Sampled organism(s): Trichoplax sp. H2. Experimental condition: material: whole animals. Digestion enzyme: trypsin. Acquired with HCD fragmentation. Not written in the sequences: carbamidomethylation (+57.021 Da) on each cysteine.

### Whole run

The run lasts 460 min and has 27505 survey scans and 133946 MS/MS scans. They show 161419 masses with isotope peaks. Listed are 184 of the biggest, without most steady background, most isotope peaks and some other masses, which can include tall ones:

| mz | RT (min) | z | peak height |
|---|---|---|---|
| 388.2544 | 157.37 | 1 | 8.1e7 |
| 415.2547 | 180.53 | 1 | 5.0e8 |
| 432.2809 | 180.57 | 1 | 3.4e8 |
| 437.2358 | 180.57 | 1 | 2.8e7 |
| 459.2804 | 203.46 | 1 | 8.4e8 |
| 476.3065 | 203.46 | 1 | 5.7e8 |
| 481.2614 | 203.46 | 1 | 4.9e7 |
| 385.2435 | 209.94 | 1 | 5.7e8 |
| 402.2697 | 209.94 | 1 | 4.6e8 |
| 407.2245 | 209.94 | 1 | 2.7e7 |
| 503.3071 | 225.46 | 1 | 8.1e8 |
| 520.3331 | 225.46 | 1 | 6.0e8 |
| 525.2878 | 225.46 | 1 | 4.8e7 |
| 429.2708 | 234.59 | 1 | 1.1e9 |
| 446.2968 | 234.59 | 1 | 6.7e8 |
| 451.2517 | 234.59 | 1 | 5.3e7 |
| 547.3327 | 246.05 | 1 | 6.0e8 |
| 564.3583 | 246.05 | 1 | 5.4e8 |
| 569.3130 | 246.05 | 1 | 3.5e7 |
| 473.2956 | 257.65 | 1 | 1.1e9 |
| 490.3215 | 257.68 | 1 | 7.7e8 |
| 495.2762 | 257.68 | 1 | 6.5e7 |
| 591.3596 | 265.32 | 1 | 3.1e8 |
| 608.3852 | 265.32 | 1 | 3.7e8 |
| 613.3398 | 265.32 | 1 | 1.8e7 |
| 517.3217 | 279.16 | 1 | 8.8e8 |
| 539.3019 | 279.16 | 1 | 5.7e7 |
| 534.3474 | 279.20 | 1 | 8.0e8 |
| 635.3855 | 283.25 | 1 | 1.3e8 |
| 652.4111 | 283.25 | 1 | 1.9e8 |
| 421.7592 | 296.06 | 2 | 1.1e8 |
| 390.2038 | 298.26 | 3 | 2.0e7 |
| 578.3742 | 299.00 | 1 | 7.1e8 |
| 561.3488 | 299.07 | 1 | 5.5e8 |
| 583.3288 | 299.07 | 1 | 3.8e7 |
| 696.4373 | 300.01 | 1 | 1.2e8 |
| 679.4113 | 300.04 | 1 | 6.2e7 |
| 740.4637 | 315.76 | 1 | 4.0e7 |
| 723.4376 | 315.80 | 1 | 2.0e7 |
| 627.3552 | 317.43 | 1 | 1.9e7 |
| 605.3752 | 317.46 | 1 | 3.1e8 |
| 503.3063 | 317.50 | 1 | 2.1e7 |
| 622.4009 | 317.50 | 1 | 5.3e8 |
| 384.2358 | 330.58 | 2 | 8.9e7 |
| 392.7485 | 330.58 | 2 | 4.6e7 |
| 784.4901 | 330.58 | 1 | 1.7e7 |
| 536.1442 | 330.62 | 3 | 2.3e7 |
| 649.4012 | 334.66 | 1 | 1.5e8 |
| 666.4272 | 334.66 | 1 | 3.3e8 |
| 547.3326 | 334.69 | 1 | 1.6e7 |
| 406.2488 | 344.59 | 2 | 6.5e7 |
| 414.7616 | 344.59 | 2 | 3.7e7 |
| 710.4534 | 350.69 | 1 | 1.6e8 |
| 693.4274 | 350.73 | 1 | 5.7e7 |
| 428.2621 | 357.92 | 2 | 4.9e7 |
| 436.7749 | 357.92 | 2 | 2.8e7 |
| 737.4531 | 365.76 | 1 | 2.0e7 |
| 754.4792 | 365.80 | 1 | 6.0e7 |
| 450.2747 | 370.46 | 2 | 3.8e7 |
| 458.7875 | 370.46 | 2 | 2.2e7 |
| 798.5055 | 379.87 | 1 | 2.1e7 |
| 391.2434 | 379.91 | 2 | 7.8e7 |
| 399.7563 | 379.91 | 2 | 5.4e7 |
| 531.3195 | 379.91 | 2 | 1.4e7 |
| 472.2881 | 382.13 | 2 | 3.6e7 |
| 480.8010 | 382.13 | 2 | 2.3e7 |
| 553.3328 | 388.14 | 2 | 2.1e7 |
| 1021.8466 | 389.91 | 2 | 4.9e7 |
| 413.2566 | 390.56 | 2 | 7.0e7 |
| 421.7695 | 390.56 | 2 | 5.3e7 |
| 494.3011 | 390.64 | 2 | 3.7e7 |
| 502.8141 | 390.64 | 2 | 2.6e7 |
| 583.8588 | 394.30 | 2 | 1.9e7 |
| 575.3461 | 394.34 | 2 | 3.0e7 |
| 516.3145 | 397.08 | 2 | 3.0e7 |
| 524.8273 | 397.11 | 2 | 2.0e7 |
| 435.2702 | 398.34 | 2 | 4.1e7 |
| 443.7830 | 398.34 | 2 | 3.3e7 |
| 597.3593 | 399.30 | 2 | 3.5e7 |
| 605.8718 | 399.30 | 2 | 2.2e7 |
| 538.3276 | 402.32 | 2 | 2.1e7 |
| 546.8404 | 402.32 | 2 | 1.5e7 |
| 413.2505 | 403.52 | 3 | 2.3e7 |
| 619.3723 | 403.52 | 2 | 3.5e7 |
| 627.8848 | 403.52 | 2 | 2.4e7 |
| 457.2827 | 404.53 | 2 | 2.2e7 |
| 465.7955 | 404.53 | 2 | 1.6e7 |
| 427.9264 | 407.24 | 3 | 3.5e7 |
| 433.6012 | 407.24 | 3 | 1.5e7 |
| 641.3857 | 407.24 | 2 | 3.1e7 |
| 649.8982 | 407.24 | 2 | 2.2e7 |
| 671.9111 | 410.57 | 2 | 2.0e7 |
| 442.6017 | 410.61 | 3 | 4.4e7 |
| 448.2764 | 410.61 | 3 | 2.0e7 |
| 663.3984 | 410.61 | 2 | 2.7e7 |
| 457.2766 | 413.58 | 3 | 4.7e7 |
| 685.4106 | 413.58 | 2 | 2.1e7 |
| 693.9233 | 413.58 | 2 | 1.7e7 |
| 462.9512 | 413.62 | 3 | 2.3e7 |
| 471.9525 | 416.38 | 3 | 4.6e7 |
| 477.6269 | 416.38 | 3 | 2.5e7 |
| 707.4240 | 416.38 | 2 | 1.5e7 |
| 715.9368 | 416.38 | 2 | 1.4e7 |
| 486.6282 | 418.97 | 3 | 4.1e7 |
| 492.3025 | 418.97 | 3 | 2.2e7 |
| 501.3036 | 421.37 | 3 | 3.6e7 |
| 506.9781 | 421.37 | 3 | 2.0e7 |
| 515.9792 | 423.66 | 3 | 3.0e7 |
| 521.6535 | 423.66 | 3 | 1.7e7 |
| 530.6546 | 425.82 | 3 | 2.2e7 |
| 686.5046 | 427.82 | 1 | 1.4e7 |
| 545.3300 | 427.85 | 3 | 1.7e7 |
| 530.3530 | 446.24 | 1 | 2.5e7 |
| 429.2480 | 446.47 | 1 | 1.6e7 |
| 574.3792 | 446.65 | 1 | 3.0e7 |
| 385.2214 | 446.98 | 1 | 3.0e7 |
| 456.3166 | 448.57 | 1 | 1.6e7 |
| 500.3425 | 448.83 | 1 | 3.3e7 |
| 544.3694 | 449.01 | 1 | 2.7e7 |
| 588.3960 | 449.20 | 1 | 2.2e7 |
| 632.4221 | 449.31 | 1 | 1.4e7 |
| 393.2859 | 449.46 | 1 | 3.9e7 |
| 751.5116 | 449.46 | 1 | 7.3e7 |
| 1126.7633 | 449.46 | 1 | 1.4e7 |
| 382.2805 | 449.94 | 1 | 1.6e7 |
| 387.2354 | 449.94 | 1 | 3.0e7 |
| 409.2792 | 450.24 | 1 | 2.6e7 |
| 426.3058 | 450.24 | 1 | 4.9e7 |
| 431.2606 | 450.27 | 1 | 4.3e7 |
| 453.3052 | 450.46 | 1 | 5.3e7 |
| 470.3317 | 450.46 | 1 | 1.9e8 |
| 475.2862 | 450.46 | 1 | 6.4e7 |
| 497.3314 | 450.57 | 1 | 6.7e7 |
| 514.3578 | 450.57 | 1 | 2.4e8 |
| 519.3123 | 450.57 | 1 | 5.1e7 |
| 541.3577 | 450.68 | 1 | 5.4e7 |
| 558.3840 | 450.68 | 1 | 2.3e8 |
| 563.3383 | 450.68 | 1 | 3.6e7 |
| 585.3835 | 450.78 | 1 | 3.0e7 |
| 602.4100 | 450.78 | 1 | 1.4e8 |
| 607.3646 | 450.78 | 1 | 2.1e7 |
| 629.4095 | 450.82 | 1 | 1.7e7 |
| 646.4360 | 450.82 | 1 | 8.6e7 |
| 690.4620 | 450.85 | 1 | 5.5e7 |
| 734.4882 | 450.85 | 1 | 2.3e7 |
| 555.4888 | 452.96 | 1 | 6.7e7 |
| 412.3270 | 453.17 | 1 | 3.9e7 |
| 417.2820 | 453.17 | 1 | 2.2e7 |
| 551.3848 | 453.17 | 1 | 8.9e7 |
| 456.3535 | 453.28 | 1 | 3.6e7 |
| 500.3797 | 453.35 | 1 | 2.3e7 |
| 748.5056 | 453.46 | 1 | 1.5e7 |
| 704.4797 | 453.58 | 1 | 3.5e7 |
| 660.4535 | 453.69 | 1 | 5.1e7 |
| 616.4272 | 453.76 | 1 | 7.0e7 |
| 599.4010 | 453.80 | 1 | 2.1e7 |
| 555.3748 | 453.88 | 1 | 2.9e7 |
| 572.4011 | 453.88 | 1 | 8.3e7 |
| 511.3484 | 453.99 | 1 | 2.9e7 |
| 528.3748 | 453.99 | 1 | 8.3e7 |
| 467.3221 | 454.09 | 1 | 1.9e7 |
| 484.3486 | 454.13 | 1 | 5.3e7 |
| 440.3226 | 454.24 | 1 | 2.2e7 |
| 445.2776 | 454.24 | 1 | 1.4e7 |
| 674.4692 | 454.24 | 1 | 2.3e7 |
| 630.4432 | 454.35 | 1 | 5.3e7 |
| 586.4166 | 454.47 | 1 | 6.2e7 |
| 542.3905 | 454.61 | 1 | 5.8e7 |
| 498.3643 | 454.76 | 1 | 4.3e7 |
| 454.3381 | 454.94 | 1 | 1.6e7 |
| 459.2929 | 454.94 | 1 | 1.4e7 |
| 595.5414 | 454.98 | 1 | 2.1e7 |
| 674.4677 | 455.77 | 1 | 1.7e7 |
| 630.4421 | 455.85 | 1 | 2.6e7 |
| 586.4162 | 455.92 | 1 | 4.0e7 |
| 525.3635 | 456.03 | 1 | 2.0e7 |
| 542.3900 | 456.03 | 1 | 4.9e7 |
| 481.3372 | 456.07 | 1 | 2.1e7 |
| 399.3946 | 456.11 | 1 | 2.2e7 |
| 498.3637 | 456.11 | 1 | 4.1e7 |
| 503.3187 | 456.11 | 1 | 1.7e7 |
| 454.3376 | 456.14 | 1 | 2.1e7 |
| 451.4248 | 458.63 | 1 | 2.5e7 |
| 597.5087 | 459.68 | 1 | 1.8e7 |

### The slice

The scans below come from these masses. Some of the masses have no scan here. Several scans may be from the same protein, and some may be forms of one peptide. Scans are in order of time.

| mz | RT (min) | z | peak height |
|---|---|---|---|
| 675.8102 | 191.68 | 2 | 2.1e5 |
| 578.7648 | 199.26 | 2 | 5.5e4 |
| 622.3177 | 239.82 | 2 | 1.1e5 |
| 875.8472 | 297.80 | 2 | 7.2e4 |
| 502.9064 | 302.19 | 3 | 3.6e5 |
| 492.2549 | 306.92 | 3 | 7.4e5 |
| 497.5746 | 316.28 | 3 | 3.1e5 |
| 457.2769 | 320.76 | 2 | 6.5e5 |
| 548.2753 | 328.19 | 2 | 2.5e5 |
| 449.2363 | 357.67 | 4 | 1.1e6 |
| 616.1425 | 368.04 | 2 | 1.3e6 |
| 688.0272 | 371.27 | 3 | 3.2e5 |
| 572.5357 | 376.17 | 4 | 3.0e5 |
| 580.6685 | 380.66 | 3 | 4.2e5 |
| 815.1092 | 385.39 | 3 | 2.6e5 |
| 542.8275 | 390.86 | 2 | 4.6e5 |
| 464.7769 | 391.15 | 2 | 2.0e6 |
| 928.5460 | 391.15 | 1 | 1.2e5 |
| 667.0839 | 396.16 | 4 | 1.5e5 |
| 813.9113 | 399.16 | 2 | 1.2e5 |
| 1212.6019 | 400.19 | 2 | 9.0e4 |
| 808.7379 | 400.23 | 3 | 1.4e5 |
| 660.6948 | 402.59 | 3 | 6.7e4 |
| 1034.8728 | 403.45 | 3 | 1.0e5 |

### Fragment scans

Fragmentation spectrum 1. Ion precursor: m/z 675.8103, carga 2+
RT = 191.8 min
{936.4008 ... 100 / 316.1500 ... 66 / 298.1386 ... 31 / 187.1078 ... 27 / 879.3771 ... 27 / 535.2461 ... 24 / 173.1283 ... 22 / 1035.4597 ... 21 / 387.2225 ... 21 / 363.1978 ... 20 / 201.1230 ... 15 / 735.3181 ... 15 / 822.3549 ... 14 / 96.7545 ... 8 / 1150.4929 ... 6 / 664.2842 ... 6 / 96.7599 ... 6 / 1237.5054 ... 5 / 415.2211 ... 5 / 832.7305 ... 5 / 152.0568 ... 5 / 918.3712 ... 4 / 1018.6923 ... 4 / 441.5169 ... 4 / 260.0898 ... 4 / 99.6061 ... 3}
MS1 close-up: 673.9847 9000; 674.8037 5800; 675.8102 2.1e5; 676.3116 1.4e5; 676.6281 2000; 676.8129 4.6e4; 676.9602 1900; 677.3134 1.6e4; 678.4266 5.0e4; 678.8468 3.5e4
Marked peaks: 173.1283 = a2, 201.1230 = b2, 298.1386 = b3-18, 316.1500 = b3, 363.1978 = y3, 387.2225 = a4, 415.2211 = b4, 535.2461 = y5, 664.2842 = y6, 735.3181 = y7, 822.3549 = y8, 879.3771 = y9, 936.4008 = y10, 1035.4597 = y11, 1150.4929 = y12, 1237.5054 = y13
Plausible peptides:
* ISDVGGSAEGDSTR 0.99

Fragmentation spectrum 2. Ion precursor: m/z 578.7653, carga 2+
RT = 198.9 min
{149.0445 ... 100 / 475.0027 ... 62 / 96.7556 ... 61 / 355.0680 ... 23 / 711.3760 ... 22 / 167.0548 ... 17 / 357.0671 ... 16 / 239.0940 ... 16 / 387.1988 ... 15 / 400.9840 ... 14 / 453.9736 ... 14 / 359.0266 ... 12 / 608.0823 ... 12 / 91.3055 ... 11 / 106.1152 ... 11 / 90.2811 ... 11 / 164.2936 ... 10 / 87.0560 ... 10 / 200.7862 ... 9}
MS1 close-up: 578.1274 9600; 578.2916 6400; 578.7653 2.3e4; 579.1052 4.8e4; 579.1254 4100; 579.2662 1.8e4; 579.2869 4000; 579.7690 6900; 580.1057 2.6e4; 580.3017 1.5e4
Marked peaks: 87.0560 = imm(N), 387.1988 = y3, 711.3760 = y6
Plausible peptides:
* EDSNPNLPDR 0.60
* something else 0.40

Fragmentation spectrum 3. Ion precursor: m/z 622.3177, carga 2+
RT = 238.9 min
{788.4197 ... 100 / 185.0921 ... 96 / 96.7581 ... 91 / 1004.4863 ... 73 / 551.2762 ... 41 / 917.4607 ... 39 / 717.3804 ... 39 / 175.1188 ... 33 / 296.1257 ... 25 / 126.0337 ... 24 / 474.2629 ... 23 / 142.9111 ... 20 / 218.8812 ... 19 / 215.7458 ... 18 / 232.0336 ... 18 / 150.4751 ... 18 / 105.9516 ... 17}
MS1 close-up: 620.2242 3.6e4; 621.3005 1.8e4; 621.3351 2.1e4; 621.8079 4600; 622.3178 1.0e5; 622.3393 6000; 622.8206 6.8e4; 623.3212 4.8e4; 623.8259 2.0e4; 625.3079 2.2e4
Marked peaks: 175.1188 = y1, 185.0921 = int(PS), 474.2629 = y4, 551.2762 = y11(2+), 717.3804 = y7, 788.4197 = y8, 917.4607 = y9, 1004.4863 = y10
Plausible peptides:
* AAPSEATAAAIDR 0.99

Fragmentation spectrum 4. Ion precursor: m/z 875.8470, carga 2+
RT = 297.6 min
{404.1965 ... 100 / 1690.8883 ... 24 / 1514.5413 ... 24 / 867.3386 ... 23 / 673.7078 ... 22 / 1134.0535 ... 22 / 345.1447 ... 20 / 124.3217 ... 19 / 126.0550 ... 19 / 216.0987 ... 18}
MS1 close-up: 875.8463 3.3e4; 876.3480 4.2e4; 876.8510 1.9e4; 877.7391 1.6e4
Marked peaks: 216.0987 = b2, 345.1447 = b3, 404.1965 = y3, 867.3386 = p-17(2+)
Plausible peptides:
* QSELDDEDDWNPCK 0.60
* something else 0.40

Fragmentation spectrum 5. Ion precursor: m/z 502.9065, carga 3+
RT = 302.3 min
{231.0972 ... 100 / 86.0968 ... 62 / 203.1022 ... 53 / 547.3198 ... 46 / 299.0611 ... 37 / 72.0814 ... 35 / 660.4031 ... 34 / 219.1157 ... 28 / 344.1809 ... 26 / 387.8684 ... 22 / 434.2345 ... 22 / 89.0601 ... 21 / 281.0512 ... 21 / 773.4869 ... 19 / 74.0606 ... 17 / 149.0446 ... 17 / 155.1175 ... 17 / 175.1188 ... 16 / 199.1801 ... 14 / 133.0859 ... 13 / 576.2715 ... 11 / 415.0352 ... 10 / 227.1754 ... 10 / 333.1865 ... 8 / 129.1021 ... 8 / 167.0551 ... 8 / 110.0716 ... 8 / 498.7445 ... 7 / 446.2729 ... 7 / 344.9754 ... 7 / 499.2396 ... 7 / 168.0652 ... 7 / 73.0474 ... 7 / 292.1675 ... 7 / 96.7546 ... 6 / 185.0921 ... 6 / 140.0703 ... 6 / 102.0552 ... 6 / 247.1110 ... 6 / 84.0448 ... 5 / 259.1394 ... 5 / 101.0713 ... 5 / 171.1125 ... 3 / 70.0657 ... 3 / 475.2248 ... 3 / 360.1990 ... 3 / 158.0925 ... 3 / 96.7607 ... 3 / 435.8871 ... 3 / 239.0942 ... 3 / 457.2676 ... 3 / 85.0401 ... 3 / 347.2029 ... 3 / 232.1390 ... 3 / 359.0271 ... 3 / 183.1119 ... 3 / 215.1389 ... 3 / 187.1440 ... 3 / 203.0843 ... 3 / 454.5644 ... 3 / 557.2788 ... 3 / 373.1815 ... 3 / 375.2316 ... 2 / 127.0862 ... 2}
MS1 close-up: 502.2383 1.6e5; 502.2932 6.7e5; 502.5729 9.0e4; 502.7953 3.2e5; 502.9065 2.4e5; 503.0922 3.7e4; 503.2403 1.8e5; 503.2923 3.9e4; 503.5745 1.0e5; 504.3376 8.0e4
Marked peaks: 72.0814 = imm(V), 74.0606 = imm(T), 84.0448 = imm(E-18), 86.0968 = imm(L/I), 101.0713 = imm(Q), 102.0552 = imm(E), 110.0716 = imm(H), 158.0925 = y1-17, 175.1188 = y1, 183.1119 = b2-64, 219.1157 = a2, 232.1390 = y2, 247.1110 = b2, 292.1675 = y5(2+), 333.1865 = y3, 446.2729 = y4, 498.7445 = y9-18(2+), 499.2396 = y9-17(2+), 557.2788 = y10(2+)
Plausible peptides:
* M(ox)VM(ox)VQESSHITGR 0.99
Another precursor seems to contribute: TEIIISATR [z=2] - 231.0972 = b2, 344.1809 = b3, 347.2029 = y3, 434.2345 = y4, 547.3198 = y5, 660.4031 = y6, 773.4869 = y7

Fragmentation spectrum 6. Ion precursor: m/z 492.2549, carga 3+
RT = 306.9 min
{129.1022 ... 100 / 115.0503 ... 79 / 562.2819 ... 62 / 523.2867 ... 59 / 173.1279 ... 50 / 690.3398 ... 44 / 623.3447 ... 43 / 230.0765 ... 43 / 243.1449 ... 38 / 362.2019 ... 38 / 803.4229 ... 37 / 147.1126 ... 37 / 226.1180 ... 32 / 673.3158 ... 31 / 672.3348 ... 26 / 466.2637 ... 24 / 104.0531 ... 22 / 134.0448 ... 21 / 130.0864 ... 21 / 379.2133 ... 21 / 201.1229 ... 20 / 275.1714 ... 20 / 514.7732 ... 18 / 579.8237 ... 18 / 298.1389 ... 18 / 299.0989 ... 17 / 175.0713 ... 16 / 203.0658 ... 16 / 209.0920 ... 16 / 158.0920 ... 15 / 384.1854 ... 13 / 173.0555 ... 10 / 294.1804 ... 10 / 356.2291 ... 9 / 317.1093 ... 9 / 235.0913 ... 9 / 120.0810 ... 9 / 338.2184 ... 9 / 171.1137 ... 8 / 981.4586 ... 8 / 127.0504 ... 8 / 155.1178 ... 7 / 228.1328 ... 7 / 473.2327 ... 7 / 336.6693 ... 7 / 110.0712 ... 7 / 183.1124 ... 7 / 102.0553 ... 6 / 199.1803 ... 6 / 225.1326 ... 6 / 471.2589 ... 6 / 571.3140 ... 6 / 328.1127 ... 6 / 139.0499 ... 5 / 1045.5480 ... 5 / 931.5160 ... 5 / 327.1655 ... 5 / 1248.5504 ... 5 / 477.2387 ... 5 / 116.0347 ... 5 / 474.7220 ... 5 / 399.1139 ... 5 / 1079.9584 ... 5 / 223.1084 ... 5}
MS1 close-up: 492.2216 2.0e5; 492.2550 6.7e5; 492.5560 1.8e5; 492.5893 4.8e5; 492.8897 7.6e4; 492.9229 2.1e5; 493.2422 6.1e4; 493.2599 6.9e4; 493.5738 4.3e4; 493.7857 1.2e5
Marked peaks: 102.0553 = imm(E), 115.0503 = b2, 129.1022 = y1-18, 130.0864 = y1-17, 147.1126 = y1, 173.0555 = int(GD), 175.0713 = int(DS-28), 201.1229 = y2-17, 203.0658 = int(DS), 228.1328 = int(IN), 230.0765 = b3, 243.1449 = int(NK), 275.1714 = y3, 299.0989 = b4-18, 317.1093 = b4, 336.6693 = b7(2+), 356.2291 = int(INK), 362.2019 = y4, 466.2637 = y9(2+), 473.2327 = y5-18, 514.7732 = y10-17(2+), 523.2867 = y10(2+), 562.2819 = y6, 571.3140 = y11-17(2+), 579.8237 = y11(2+), 623.3447 = y12(2+), 672.3348 = b7, 673.3158 = y7-17, 690.3398 = y7, 803.4229 = y8, 931.5160 = y9, 1045.5480 = y10
Plausible peptides:
* GGDSINKLQAESGAK 0.99

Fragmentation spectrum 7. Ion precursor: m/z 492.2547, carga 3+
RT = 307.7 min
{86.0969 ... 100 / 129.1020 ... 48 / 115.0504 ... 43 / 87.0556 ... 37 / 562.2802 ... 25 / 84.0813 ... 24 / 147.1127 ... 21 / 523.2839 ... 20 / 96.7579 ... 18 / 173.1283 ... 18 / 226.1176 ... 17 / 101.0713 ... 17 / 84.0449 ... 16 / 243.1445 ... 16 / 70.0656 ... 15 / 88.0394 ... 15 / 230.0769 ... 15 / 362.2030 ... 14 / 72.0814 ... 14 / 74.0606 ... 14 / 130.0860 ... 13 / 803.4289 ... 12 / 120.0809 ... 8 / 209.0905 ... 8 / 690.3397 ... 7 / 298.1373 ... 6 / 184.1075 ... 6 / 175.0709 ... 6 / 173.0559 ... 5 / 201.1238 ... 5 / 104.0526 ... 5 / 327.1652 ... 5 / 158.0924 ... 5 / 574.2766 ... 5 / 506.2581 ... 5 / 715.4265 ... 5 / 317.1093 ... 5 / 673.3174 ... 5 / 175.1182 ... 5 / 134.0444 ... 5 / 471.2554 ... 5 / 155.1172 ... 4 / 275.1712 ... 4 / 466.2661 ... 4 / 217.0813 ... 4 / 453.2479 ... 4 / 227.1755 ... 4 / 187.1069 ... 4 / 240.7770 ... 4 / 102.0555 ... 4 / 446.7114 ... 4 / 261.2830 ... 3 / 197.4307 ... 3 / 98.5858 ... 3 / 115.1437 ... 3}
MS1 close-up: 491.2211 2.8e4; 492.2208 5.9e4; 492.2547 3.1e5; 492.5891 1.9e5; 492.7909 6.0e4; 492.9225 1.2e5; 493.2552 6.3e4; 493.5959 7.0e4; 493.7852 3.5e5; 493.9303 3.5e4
Same precursor as scan 6. Recurring here: that scan's y1, y3, y4, y6, y7, y8, y9(2+) and y10(2+).
Marked peaks: 74.0606 = y1(2+), 84.0449 = imm(E-18), 84.0813 = imm(K-17), 86.0969 = imm(L/I), 87.0556 = a2, 88.0394 = imm(D), 101.0713 = imm(Q), 102.0555 = imm(E), 115.0504 = b2, 129.1020 = y1-18, 130.0860 = y1-17, 147.1127 = y1, 173.0559 = int(GD), 201.1238 = y2-17, 217.0813 = int(ES), 230.0769 = b3, 243.1445 = int(NK), 275.1712 = y3, 317.1093 = b4, 362.2030 = y4, 466.2661 = y9(2+), 523.2839 = y10(2+), 562.2802 = y6, 673.3174 = y7-17, 690.3397 = y7, 803.4289 = y8
Plausible peptides:
* GGDSINKLQAESGAK 0.99

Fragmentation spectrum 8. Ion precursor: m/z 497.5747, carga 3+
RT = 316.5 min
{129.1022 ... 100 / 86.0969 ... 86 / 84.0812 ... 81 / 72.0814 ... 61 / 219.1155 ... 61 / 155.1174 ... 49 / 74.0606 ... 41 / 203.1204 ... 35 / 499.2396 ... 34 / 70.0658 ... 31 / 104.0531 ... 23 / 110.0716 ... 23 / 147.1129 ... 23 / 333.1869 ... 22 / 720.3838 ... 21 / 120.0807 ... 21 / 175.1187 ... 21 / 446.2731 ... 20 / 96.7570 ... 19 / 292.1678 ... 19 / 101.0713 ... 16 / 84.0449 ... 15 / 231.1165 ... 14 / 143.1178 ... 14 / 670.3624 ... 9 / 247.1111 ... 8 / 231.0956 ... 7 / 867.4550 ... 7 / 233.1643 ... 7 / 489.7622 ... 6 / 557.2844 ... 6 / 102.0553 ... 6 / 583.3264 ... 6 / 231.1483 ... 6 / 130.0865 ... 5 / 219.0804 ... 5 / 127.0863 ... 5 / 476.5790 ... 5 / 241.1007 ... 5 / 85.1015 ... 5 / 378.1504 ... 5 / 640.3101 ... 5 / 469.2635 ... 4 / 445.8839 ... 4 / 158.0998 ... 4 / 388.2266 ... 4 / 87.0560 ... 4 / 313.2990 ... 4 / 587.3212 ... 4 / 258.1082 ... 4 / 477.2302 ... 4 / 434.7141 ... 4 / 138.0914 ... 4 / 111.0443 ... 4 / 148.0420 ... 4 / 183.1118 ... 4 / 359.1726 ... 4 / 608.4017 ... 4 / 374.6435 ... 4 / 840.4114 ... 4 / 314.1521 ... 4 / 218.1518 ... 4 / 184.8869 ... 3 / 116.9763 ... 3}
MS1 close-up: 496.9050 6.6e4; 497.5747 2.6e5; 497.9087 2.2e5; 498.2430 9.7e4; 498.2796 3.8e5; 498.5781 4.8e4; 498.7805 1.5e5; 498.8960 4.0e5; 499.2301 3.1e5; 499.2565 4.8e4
Compared with scan 5, the neutral mass is about 16.00 Da lighter. The peaks in common include that scan's y1, y3, y4, y5(2+) and y10(2+). Moved by the same mass: scan 5's b2 to 231.1165.
Marked peaks: 72.0814 = imm(V), 74.0606 = imm(T), 84.0449 = imm(E-18), 86.0969 = imm(L/I), 101.0713 = imm(Q), 102.0553 = imm(E), 104.0531 = imm(M), 110.0716 = imm(H), 175.1187 = y1, 203.1204 = a2, 231.1165 = b2, 292.1678 = y5(2+), 314.1521 = b3-64, 333.1869 = y3, 378.1504 = b3, 434.7141 = y8-18(2+), 446.2731 = y4, 499.2396 = y9-17(2+), 557.2844 = y10(2+), 583.3264 = y5, 670.3624 = y6
Plausible peptides:
* MVM(ox)VQESSHITGR 0.70
* M(ox)VMVQESSHITGR 0.30
Too few site-determining ions to place the modification firmly.

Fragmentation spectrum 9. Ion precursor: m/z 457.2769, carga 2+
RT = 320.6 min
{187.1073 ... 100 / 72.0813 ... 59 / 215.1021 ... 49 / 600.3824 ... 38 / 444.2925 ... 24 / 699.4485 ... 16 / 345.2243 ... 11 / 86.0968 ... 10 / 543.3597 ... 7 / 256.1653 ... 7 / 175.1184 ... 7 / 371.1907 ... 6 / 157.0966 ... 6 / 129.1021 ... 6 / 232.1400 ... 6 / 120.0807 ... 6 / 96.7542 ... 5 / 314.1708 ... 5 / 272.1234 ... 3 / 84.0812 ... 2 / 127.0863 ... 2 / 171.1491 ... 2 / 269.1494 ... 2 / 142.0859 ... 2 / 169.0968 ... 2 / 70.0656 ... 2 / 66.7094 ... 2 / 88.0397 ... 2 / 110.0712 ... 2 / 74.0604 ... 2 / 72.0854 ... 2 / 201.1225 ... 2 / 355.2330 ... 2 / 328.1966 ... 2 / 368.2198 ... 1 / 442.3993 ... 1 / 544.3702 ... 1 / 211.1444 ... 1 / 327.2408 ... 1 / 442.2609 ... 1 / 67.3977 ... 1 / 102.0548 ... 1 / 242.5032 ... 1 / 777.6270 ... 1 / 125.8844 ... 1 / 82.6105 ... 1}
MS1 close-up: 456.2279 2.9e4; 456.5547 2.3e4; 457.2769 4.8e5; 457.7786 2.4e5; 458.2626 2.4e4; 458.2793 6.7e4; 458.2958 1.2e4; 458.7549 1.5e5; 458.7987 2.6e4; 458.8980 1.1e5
Marked peaks: 72.0813 = imm(V), 86.0968 = imm(L/I), 88.0397 = a1, 129.1021 = int(VG-28), 157.0966 = int(VG), 175.1184 = y1, 187.1073 = a2, 215.1021 = b2, 232.1400 = y2, 256.1653 = int(VVG), 314.1708 = b3, 328.1966 = y3-17, 345.2243 = y3, 355.2330 = int(VVGV), 371.1907 = b4, 444.2925 = y4, 543.3597 = y5, 600.3824 = y6, 699.4485 = y7
Plausible peptides:
* DVVGVVIGR 0.99

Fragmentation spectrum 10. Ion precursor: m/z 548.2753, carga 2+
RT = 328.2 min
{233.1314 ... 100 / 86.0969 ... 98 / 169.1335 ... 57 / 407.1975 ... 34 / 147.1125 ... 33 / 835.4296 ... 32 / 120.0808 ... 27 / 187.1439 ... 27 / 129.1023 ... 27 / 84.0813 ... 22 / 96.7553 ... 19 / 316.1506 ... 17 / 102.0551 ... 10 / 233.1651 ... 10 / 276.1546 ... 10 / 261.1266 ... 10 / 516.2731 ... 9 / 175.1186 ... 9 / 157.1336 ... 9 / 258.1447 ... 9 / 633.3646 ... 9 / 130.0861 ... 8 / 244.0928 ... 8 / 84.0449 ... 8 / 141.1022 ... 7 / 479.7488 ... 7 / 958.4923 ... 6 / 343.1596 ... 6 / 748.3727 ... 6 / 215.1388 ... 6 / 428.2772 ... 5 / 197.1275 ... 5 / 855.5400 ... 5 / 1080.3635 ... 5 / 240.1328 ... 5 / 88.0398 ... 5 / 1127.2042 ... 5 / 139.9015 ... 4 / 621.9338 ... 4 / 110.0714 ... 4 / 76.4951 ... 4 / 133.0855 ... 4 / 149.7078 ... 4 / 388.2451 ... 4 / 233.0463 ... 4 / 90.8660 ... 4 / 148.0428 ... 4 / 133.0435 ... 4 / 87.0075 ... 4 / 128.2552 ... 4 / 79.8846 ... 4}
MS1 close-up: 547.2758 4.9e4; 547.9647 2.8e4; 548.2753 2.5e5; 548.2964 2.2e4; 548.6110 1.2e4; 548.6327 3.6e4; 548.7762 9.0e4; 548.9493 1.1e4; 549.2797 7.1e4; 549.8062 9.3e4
Marked peaks: 84.0449 = imm(E-18), 84.0813 = imm(K-17), 86.0969 = imm(L/I), 88.0398 = imm(D), 102.0551 = imm(E), 129.1023 = y1-18, 130.0861 = y1-17, 147.1125 = y1, 197.1275 = b2-64, 233.1314 = a2, 258.1447 = y2-18, 261.1266 = b2, 276.1546 = y2, 316.1506 = int(ISD), 407.1975 = y3, 516.2731 = p-64(2+), 633.3646 = y5, 835.4296 = y7
Plausible peptides:
* M(ox)ISDLIMEK 0.99

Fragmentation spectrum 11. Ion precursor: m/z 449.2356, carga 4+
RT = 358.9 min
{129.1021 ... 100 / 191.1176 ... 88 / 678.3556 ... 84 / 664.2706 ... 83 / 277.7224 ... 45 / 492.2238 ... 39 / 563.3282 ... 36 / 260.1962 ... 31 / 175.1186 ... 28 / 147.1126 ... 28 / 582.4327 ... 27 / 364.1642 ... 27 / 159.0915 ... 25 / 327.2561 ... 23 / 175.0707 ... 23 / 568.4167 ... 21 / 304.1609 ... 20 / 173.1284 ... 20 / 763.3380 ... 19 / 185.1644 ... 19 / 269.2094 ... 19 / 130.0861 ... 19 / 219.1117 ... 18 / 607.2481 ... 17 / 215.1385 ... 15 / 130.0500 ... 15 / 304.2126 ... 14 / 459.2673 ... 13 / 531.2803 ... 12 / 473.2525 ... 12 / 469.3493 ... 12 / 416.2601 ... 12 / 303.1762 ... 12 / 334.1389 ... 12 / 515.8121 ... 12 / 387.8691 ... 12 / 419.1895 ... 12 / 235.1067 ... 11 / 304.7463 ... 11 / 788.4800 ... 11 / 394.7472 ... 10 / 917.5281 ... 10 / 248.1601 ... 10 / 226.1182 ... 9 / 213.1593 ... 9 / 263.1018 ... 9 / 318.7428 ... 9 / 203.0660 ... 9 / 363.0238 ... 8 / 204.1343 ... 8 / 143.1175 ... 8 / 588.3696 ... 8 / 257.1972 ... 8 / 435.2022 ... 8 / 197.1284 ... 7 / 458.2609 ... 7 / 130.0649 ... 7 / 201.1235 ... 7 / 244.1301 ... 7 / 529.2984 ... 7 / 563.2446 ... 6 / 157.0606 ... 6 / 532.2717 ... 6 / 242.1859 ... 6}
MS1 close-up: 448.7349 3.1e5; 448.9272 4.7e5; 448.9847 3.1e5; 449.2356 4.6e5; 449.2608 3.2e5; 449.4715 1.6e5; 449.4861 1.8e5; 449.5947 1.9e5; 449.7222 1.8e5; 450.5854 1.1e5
Marked peaks: 129.1021 = y1-18, 130.0861 = y1-17, 147.1126 = y1, 175.0707 = a2, 203.0660 = b2, 242.1859 = y2-18, 260.1962 = y2, 394.7472 = y7(2+), 459.2673 = y8(2+), 515.8121 = y9(2+), 588.3696 = y5, 788.4800 = y7, 917.5281 = y8
Plausible peptides:
* DSDKSTEIESLKAEIK with an M+1 precursor 0.90

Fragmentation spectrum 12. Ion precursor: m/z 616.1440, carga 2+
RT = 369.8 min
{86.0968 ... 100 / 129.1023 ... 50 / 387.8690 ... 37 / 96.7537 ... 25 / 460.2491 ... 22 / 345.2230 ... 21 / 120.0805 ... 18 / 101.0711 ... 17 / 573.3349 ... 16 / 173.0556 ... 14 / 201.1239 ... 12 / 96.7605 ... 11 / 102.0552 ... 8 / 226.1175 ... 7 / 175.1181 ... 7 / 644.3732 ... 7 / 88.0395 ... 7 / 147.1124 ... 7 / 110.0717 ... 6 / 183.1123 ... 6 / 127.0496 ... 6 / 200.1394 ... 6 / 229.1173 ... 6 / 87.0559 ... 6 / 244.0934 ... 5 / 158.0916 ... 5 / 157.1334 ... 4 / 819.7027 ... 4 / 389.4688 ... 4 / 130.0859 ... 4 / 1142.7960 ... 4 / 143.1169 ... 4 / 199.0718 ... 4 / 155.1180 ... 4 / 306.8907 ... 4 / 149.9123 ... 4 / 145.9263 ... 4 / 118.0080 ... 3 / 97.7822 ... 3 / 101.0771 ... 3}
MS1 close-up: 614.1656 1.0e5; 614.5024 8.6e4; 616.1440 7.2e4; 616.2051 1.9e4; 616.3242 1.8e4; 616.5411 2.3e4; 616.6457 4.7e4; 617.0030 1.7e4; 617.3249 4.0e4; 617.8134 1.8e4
Marked peaks: no ion series assigned
Plausible peptides: not identified

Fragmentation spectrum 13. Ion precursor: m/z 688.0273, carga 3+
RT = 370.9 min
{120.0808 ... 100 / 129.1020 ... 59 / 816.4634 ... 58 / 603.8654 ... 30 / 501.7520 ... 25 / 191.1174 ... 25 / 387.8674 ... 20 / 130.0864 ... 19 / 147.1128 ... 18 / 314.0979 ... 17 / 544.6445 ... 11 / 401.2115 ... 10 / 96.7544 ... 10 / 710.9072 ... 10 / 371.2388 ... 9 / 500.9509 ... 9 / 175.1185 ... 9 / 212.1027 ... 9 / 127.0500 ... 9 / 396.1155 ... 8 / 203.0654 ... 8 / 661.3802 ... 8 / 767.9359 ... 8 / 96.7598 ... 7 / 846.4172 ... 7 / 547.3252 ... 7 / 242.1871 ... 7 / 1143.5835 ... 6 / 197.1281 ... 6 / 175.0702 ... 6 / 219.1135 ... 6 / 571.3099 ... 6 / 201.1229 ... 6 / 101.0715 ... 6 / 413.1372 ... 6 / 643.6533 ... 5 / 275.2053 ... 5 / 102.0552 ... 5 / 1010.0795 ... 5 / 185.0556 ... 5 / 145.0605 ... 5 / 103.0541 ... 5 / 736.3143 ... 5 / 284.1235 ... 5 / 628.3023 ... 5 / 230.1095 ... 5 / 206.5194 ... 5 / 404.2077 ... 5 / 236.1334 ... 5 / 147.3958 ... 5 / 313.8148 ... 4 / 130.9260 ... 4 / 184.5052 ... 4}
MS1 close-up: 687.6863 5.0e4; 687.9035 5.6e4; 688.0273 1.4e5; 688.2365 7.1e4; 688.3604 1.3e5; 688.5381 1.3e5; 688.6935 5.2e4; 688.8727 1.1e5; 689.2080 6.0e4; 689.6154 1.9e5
Marked peaks: 102.0552 = imm(E), 127.0500 = b2-18, 145.0605 = b2, 175.1185 = y1, 371.2388 = y3, 413.1372 = b5-18, 547.3252 = y9(2+), 603.8654 = y10(2+), 661.3802 = y11(2+), 767.9359 = y13(2+), 816.4634 = y14(2+), 846.4172 = b16(2+)
Plausible peptides:
* GSGDNPNVDINILRPEVPR 0.99

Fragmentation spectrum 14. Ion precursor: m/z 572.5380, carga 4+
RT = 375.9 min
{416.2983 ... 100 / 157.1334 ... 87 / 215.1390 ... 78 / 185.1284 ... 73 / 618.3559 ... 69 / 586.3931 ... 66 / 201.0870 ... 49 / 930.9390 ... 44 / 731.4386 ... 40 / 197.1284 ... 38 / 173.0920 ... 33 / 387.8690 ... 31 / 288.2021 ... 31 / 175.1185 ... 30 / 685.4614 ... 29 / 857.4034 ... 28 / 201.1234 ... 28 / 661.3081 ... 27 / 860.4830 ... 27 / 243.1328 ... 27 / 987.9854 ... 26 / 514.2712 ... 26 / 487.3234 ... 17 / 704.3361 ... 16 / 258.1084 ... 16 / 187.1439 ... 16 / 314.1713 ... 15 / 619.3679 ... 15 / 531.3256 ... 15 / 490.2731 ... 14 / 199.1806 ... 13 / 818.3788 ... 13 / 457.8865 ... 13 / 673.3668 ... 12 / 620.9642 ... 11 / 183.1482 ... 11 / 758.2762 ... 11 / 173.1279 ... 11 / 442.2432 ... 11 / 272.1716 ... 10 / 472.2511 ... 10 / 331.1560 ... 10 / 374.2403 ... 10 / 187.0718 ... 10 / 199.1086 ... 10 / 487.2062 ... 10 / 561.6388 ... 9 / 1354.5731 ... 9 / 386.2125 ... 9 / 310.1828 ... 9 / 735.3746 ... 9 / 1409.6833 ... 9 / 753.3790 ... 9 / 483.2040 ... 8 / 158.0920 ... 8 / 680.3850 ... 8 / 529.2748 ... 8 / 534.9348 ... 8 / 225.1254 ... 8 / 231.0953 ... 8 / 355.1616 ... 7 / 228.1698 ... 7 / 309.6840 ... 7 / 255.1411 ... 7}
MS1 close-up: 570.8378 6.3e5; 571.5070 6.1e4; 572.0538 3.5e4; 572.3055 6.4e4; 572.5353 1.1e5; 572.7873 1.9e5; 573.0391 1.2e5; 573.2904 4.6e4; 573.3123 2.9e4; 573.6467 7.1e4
Marked peaks: 157.1334 = a2, 185.1284 = b2, 309.6840 = y5(2+), 314.1713 = b3, 416.2983 = y3, 472.2511 = int(SDIR), 531.3256 = y4, 618.3559 = y5, 620.9642 = y16(3+), 731.4386 = y6, 735.3746 = y13(2+), 857.4034 = y15(2+), 860.4830 = y7, 930.9390 = y16(2+)
Plausible peptides:
* IAEIFDENHDGSVEISDIRK 0.99
Another precursor seems to contribute: GRIDFDNNTVVLGGIK [z=3] - 374.2403 = y4, 442.2432 = b4, 487.3234 = y5, 586.3931 = y6, 685.4614 = y7, 704.3361 = b6, 818.3788 = b7

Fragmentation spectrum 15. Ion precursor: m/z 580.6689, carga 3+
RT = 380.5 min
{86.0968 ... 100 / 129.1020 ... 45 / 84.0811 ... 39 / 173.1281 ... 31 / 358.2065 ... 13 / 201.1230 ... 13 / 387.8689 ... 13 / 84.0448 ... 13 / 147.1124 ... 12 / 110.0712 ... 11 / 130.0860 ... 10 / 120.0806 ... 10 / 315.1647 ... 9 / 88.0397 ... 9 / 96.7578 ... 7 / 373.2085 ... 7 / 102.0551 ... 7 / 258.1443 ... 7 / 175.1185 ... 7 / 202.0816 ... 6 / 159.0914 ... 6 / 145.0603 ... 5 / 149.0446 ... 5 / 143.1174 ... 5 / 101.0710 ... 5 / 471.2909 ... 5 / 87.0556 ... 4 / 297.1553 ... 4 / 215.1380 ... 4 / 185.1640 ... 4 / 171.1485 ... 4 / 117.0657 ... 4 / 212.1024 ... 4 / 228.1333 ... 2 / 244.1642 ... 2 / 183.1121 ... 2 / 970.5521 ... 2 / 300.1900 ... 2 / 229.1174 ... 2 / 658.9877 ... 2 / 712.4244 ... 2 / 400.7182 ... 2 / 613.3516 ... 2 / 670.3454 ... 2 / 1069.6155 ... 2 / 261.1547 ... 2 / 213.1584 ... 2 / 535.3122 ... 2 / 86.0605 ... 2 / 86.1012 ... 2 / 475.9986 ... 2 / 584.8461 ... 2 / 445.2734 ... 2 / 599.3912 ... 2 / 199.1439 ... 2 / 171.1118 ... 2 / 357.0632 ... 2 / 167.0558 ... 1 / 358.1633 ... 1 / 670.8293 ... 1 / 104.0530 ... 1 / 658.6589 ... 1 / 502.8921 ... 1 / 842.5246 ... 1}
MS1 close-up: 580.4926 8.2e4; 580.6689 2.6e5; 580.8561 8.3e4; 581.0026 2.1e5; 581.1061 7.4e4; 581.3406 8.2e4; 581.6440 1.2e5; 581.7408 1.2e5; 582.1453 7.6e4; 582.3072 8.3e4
Marked peaks: 84.0448 = imm(E-18), 84.0811 = imm(K-17), 86.0968 = imm(L/I), 87.0556 = imm(N), 102.0551 = imm(E), 117.0657 = a2, 129.1020 = y1-18, 130.0860 = y1-17, 145.0603 = b2, 147.1124 = y1, 258.1443 = b3, 261.1547 = y2, 297.1553 = int(LNS-18), 300.1900 = int(SIV), 315.1647 = int(LNS), 358.2065 = y3, 471.2909 = y4, 535.3122 = y9(2+), 584.8461 = y10(2+), 599.3912 = y5, 970.5521 = y8, 1069.6155 = y9
Plausible peptides:
* SGLNSIVVEEIKIPNK 0.99

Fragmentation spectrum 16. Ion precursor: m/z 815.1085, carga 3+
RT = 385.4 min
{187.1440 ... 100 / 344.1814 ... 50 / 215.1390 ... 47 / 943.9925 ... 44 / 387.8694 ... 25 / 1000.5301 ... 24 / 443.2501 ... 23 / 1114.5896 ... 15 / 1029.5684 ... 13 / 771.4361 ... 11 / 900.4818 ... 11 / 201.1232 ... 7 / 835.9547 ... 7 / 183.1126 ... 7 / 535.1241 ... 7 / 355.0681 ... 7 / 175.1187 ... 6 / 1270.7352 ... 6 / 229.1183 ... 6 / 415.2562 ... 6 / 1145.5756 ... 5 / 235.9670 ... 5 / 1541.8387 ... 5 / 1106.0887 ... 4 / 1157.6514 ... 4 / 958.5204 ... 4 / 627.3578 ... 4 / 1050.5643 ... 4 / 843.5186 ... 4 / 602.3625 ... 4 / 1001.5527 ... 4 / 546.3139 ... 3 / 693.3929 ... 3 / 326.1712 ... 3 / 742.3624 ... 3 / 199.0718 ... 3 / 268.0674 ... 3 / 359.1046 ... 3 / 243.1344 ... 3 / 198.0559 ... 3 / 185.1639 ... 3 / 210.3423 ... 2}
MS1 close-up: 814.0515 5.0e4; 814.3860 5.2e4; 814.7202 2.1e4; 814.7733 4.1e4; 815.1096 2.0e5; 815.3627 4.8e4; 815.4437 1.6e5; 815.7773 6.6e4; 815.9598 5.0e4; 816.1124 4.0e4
Marked peaks: 175.1187 = y1, 183.1126 = int(IS-18), 187.1440 = a2, 201.1232 = int(IS), 215.1390 = b2, 229.1183 = int(EV), 243.1344 = int(IE), 326.1712 = b3-18, 344.1814 = b3, 415.2562 = a4, 443.2501 = b4, 602.3625 = y5, 627.3578 = y11-17(2+), 693.3929 = y12(2+), 771.4361 = y14(2+), 835.9547 = y15(2+), 900.4818 = y16(2+), 943.9925 = y17(2+), 958.5204 = y8, 1000.5301 = y18(2+), 1029.5684 = y9, 1106.0887 = y20-17(2+), 1114.5896 = y20(2+), 1157.6514 = y10, 1270.7352 = y11
Plausible peptides:
* TIEVISEEGVDLKADQITNIVR with an M+1 precursor 0.99

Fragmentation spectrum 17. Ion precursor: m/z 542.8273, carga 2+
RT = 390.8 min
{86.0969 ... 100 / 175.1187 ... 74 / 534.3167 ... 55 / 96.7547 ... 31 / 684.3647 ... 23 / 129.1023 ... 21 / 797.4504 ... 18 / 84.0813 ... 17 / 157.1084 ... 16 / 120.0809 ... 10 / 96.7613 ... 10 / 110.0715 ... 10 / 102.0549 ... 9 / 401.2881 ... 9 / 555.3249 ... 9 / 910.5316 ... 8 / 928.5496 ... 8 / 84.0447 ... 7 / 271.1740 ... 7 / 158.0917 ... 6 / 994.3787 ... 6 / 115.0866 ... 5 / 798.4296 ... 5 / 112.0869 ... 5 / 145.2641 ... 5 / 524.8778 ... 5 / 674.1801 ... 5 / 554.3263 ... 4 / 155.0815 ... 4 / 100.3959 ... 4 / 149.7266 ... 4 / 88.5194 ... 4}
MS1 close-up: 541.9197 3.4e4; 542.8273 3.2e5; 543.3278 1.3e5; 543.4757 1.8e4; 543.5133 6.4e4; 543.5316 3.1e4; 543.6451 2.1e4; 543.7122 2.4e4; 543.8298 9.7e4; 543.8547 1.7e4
Marked peaks: 84.0447 = imm(E-18), 86.0969 = imm(L/I), 102.0549 = imm(E), 112.0869 = imm(R-17), 157.1084 = y1-18, 158.0917 = y1-17, 175.1187 = y1, 271.1740 = y2-17, 401.2881 = y3, 534.3167 = p-17(2+), 555.3249 = b5, 684.3647 = b6, 797.4504 = b7, 910.5316 = b8, 928.5496 = y8
Plausible peptides:
* RGVLEELLR 0.99

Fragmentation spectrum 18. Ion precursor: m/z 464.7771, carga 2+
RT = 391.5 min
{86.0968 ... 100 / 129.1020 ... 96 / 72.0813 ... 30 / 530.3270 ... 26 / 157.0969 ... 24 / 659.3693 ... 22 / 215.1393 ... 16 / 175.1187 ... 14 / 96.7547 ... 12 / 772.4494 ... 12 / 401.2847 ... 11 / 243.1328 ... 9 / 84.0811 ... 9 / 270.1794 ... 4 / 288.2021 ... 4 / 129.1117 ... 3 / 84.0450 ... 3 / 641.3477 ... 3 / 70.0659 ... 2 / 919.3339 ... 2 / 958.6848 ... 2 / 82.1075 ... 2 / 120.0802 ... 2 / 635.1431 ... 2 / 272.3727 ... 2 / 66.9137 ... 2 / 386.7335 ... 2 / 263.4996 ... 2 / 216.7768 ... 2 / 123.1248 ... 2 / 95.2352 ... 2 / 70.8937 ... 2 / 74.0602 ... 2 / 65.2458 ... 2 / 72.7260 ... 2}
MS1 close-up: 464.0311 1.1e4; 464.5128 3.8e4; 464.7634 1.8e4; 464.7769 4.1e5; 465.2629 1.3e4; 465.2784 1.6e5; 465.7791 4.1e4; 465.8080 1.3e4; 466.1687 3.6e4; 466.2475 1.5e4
Relative to scan 17, the neutral mass is about 156.10 Da lighter. Recurring here: scan 17's y1 and y3. Moved by the same mass: scan 17's b7 to 641.3477 (b6 here), y8 to 772.4494 (y6 here).
Marked peaks: 72.0813 = imm(V), 84.0450 = imm(E-18), 86.0968 = imm(L/I), 129.1020 = a2, 129.1117 = imm(R), 157.0969 = b2, 175.1187 = y1, 215.1393 = int(LE-28), 243.1328 = int(LE), 270.1794 = b3, 288.2021 = y2, 386.7335 = y6(2+), 401.2847 = y3, 530.3270 = y4, 641.3477 = b6, 659.3693 = y5, 772.4494 = y6
Plausible peptides:
* GVLEELLR 0.99

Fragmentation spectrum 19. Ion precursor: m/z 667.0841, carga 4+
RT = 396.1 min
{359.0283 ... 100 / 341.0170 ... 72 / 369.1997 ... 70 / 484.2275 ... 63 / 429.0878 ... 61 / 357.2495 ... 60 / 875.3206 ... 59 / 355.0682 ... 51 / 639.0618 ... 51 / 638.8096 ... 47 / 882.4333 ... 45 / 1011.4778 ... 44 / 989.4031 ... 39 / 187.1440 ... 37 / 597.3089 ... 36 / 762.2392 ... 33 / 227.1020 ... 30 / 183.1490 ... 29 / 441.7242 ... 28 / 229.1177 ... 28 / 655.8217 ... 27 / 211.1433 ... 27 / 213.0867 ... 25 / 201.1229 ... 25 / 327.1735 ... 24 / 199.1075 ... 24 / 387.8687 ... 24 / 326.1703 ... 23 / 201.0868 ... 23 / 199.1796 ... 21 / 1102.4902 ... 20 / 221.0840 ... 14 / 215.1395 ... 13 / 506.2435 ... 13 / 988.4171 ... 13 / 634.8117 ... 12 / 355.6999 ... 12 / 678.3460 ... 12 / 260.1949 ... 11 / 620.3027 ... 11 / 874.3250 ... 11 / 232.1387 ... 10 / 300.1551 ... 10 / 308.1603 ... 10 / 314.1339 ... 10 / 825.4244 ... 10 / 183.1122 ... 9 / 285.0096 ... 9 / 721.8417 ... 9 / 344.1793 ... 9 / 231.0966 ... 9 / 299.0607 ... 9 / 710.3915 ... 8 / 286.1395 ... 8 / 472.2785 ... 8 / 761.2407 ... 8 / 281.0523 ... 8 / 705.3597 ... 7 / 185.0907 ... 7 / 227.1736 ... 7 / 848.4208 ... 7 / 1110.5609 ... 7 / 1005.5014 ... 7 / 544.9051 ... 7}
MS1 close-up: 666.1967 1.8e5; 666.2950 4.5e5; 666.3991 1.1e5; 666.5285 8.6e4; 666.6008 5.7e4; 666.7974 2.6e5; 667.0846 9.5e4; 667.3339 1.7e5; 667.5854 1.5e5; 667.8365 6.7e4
Marked peaks: 183.1490 = a2, 211.1433 = b2, 232.1387 = y2, 286.1395 = int(GVE), 300.1551 = int(EVA), 314.1339 = int(PES), 355.6999 = y6(2+), 369.1997 = y3, 441.7242 = y8(2+), 484.2275 = y4, 506.2435 = y9(2+), 597.3089 = y5, 620.3027 = y11(2+), 638.8096 = y24(4+), 639.0618 = y24(4+)+i, 655.8217 = y12(2+), 678.3460 = b13(2+), 705.3597 = y13(2+), 710.3915 = y6, 825.4244 = y7, 882.4333 = y8, 1011.4778 = y9, 1110.5609 = y10
Plausible peptides:
* LPESMVDKAGVEVAEVEGDLIDHGR 0.99

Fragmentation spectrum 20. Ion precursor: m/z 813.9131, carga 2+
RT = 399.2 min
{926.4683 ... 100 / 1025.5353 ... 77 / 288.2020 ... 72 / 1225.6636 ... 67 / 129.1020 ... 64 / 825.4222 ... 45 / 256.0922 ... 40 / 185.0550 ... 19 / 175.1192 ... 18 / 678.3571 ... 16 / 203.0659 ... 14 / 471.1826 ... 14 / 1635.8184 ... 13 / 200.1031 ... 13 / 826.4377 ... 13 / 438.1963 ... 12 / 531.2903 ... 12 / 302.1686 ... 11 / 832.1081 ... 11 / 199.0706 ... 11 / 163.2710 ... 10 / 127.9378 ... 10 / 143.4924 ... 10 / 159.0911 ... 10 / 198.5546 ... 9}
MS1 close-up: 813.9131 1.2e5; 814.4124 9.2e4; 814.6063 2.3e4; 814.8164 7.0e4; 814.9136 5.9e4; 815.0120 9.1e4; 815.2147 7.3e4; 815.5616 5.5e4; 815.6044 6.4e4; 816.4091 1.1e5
Marked peaks: 175.1192 = y1, 185.0550 = b2-18, 200.1031 = int(AQ), 203.0659 = b2, 256.0922 = b3-18, 288.2020 = y2, 471.1826 = b5-18, 531.2903 = y4, 678.3571 = y5, 825.4222 = y6, 926.4683 = y7, 1025.5353 = y8, 1225.6636 = y10
Plausible peptides:
* DSAQSLVTFFQDIR 0.99

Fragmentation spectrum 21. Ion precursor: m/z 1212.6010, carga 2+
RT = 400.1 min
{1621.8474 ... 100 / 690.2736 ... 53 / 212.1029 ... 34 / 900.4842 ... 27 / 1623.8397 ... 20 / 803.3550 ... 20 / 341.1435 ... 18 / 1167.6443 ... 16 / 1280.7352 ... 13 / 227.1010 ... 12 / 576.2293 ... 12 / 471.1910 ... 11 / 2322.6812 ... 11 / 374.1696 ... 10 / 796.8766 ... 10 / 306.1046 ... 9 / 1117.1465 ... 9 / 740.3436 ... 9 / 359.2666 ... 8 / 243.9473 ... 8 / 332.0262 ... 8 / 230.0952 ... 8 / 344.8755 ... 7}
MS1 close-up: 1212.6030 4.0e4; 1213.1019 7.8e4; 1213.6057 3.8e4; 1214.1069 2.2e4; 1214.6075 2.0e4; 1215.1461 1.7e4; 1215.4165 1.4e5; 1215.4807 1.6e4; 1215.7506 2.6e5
Marked peaks: 212.1029 = b2, 227.1010 = int(PE), 341.1435 = b3, 359.2666 = y3, 374.1696 = int(PEF), 471.1910 = b4-17, 576.2293 = int(PEFSD), 690.2736 = b6, 803.3550 = b7, 900.4842 = y7, 1167.6443 = y10, 1280.7352 = y11, 1621.8474 = y14
Plausible peptides:
* NPEFSDIPEDLGPLPEEWIVK 0.90

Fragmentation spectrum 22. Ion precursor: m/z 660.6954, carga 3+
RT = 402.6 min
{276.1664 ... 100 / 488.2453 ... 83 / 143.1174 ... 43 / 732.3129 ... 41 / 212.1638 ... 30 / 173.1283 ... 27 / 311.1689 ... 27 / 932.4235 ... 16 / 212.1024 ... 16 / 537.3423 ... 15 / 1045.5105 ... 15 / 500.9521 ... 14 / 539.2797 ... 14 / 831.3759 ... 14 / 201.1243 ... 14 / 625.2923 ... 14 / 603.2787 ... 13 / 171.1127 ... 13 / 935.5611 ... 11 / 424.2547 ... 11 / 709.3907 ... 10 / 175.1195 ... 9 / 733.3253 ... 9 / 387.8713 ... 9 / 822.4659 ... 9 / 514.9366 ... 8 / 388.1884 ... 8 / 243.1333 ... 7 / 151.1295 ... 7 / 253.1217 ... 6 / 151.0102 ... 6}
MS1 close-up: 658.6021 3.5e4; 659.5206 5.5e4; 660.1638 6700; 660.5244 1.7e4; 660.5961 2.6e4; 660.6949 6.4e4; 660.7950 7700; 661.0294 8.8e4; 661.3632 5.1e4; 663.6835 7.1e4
Marked peaks: 143.1174 = a2, 171.1127 = b2, 173.1283 = int(TV-28), 175.1195 = y1, 201.1243 = int(TV), 212.1024 = int(PN), 276.1664 = y2, 311.1689 = int(PNV), 424.2547 = int(PNVL), 488.2453 = y4, 537.3423 = int(PNVLL), 603.2787 = y5, 709.3907 = b7, 732.3129 = y6, 822.4659 = b8, 831.3759 = y7, 932.4235 = y8, 935.5611 = b9, 1045.5105 = y9
Plausible peptides:
* GLIDPNVLLLTVEDPDTR 0.99

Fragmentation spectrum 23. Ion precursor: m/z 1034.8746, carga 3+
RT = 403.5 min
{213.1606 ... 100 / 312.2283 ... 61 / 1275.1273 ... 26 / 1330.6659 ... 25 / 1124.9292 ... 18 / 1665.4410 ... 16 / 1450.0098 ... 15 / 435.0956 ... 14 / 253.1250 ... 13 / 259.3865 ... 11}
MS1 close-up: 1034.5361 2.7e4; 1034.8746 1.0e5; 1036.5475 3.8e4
Marked peaks: 213.1606 = b2, 312.2283 = b3
Plausible peptides:
* VLVLQDECEQSLENIEELKSEIELLK with an M+2 precursor 0.55
* something else 0.45

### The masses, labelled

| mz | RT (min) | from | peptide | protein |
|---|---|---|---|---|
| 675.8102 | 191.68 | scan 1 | ISDVGGSAEGDSTR | K Homology domain-containing protein (B3RP85) |
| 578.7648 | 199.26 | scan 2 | EDSNPNLPDR (uncertain) | K Homology domain-containing protein (B3RP85), if the peptide is right |
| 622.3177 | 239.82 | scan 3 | AAPSEATAAAIDR | K Homology domain-containing protein (B3RP85) |
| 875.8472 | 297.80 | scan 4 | QSELDDEDDWNPCK (uncertain) | Importin N-terminal domain-containing protein (B3RRC4), if the peptide is right |
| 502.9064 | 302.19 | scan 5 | M(ox)VM(ox)VQESSHITGR | K Homology domain-containing protein (B3RP85) |
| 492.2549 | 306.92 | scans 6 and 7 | GGDSINKLQAESGAK | K Homology domain-containing protein (B3RP85) |
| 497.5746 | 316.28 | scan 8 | MVM(ox)VQESSHITGR (site uncertain) | K Homology domain-containing protein (B3RP85) |
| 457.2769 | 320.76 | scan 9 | DVVGVVIGR | K Homology domain-containing protein (B3RP85) |
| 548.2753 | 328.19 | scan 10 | M(ox)ISDLIMEK | K Homology domain-containing protein (B3RP85) |
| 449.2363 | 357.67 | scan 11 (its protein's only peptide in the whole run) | DSDKSTEIESLKAEIK with an M+1 precursor | Ion transport domain-containing protein (B3RNF3) (rests on one peptide) |
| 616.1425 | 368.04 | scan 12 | unassigned | - |
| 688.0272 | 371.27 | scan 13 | GSGDNPNVDINILRPEVPR | Importin N-terminal domain-containing protein (B3RRC4) |
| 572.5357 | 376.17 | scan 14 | IAEIFDENHDGSVEISDIRK | Mitochondrial proton/calcium exchanger protein (B3S8Z2) |
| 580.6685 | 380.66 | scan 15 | SGLNSIVVEEIKIPNK | K Homology domain-containing protein (B3RP85) |
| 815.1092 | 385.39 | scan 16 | TIEVISEEGVDLKADQITNIVR with an M+1 precursor | Mitochondrial proton/calcium exchanger protein (B3S8Z2) |
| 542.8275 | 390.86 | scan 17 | RGVLEELLR | Oligomycin sensitivity conferral protein (B3RXR9) |
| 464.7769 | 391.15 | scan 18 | GVLEELLR | Oligomycin sensitivity conferral protein (B3RXR9) |
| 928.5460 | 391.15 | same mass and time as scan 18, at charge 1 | GVLEELLR | Oligomycin sensitivity conferral protein (B3RXR9) |
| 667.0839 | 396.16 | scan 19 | LPESMVDKAGVEVAEVEGDLIDHGR | Mitochondrial proton/calcium exchanger protein (B3S8Z2) |
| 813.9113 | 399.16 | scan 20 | DSAQSLVTFFQDIR | Mitochondrial proton/calcium exchanger protein (B3S8Z2) |
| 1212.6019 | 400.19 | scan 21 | NPEFSDIPEDLGPLPEEWIVK | Uncharacterized protein (B3RUE9) |
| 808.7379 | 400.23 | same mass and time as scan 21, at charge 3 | NPEFSDIPEDLGPLPEEWIVK | Uncharacterized protein (B3RUE9) |
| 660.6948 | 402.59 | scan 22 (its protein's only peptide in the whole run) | GLIDPNVLLLTVEDPDTR | GDP-fucose pyrophosphorylase domain-containing protein (B3RV67) (rests on one peptide) |
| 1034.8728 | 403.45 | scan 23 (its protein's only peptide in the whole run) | VLVLQDECEQSLENIEELKSEIELLK with an M+2 precursor (uncertain) | Dynactin subunit 1 (B3SBW0), if the peptide is right (rests on one peptide) |

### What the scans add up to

- Scans 1, 3, 5, 6, 7, 8, 9, 10 and 15: 7 peptides of K Homology domain-containing protein (TRIADDRAFT_53440, B3RP85, Trichoplax adhaerens). These scans cover residues 36-49, 81-93, 105-120, 129-143, 237-249, 300-308 and 354-362 of its 634 residues. Scan 2 may belong here too.
- Scans 14, 16, 19 and 20: 4 peptides of Mitochondrial proton/calcium exchanger protein (TRIADDRAFT_60795, B3S8Z2, Trichoplax adhaerens). These scans cover residues 324-337, 483-507 and 705-746 of its 764 residues.
- Scans 17 and 18: 2 peptides of Oligomycin sensitivity conferral protein (TRIADDRAFT_63937, B3RXR9, Trichoplax adhaerens). These scans cover residues 99-107 of its 223 residues.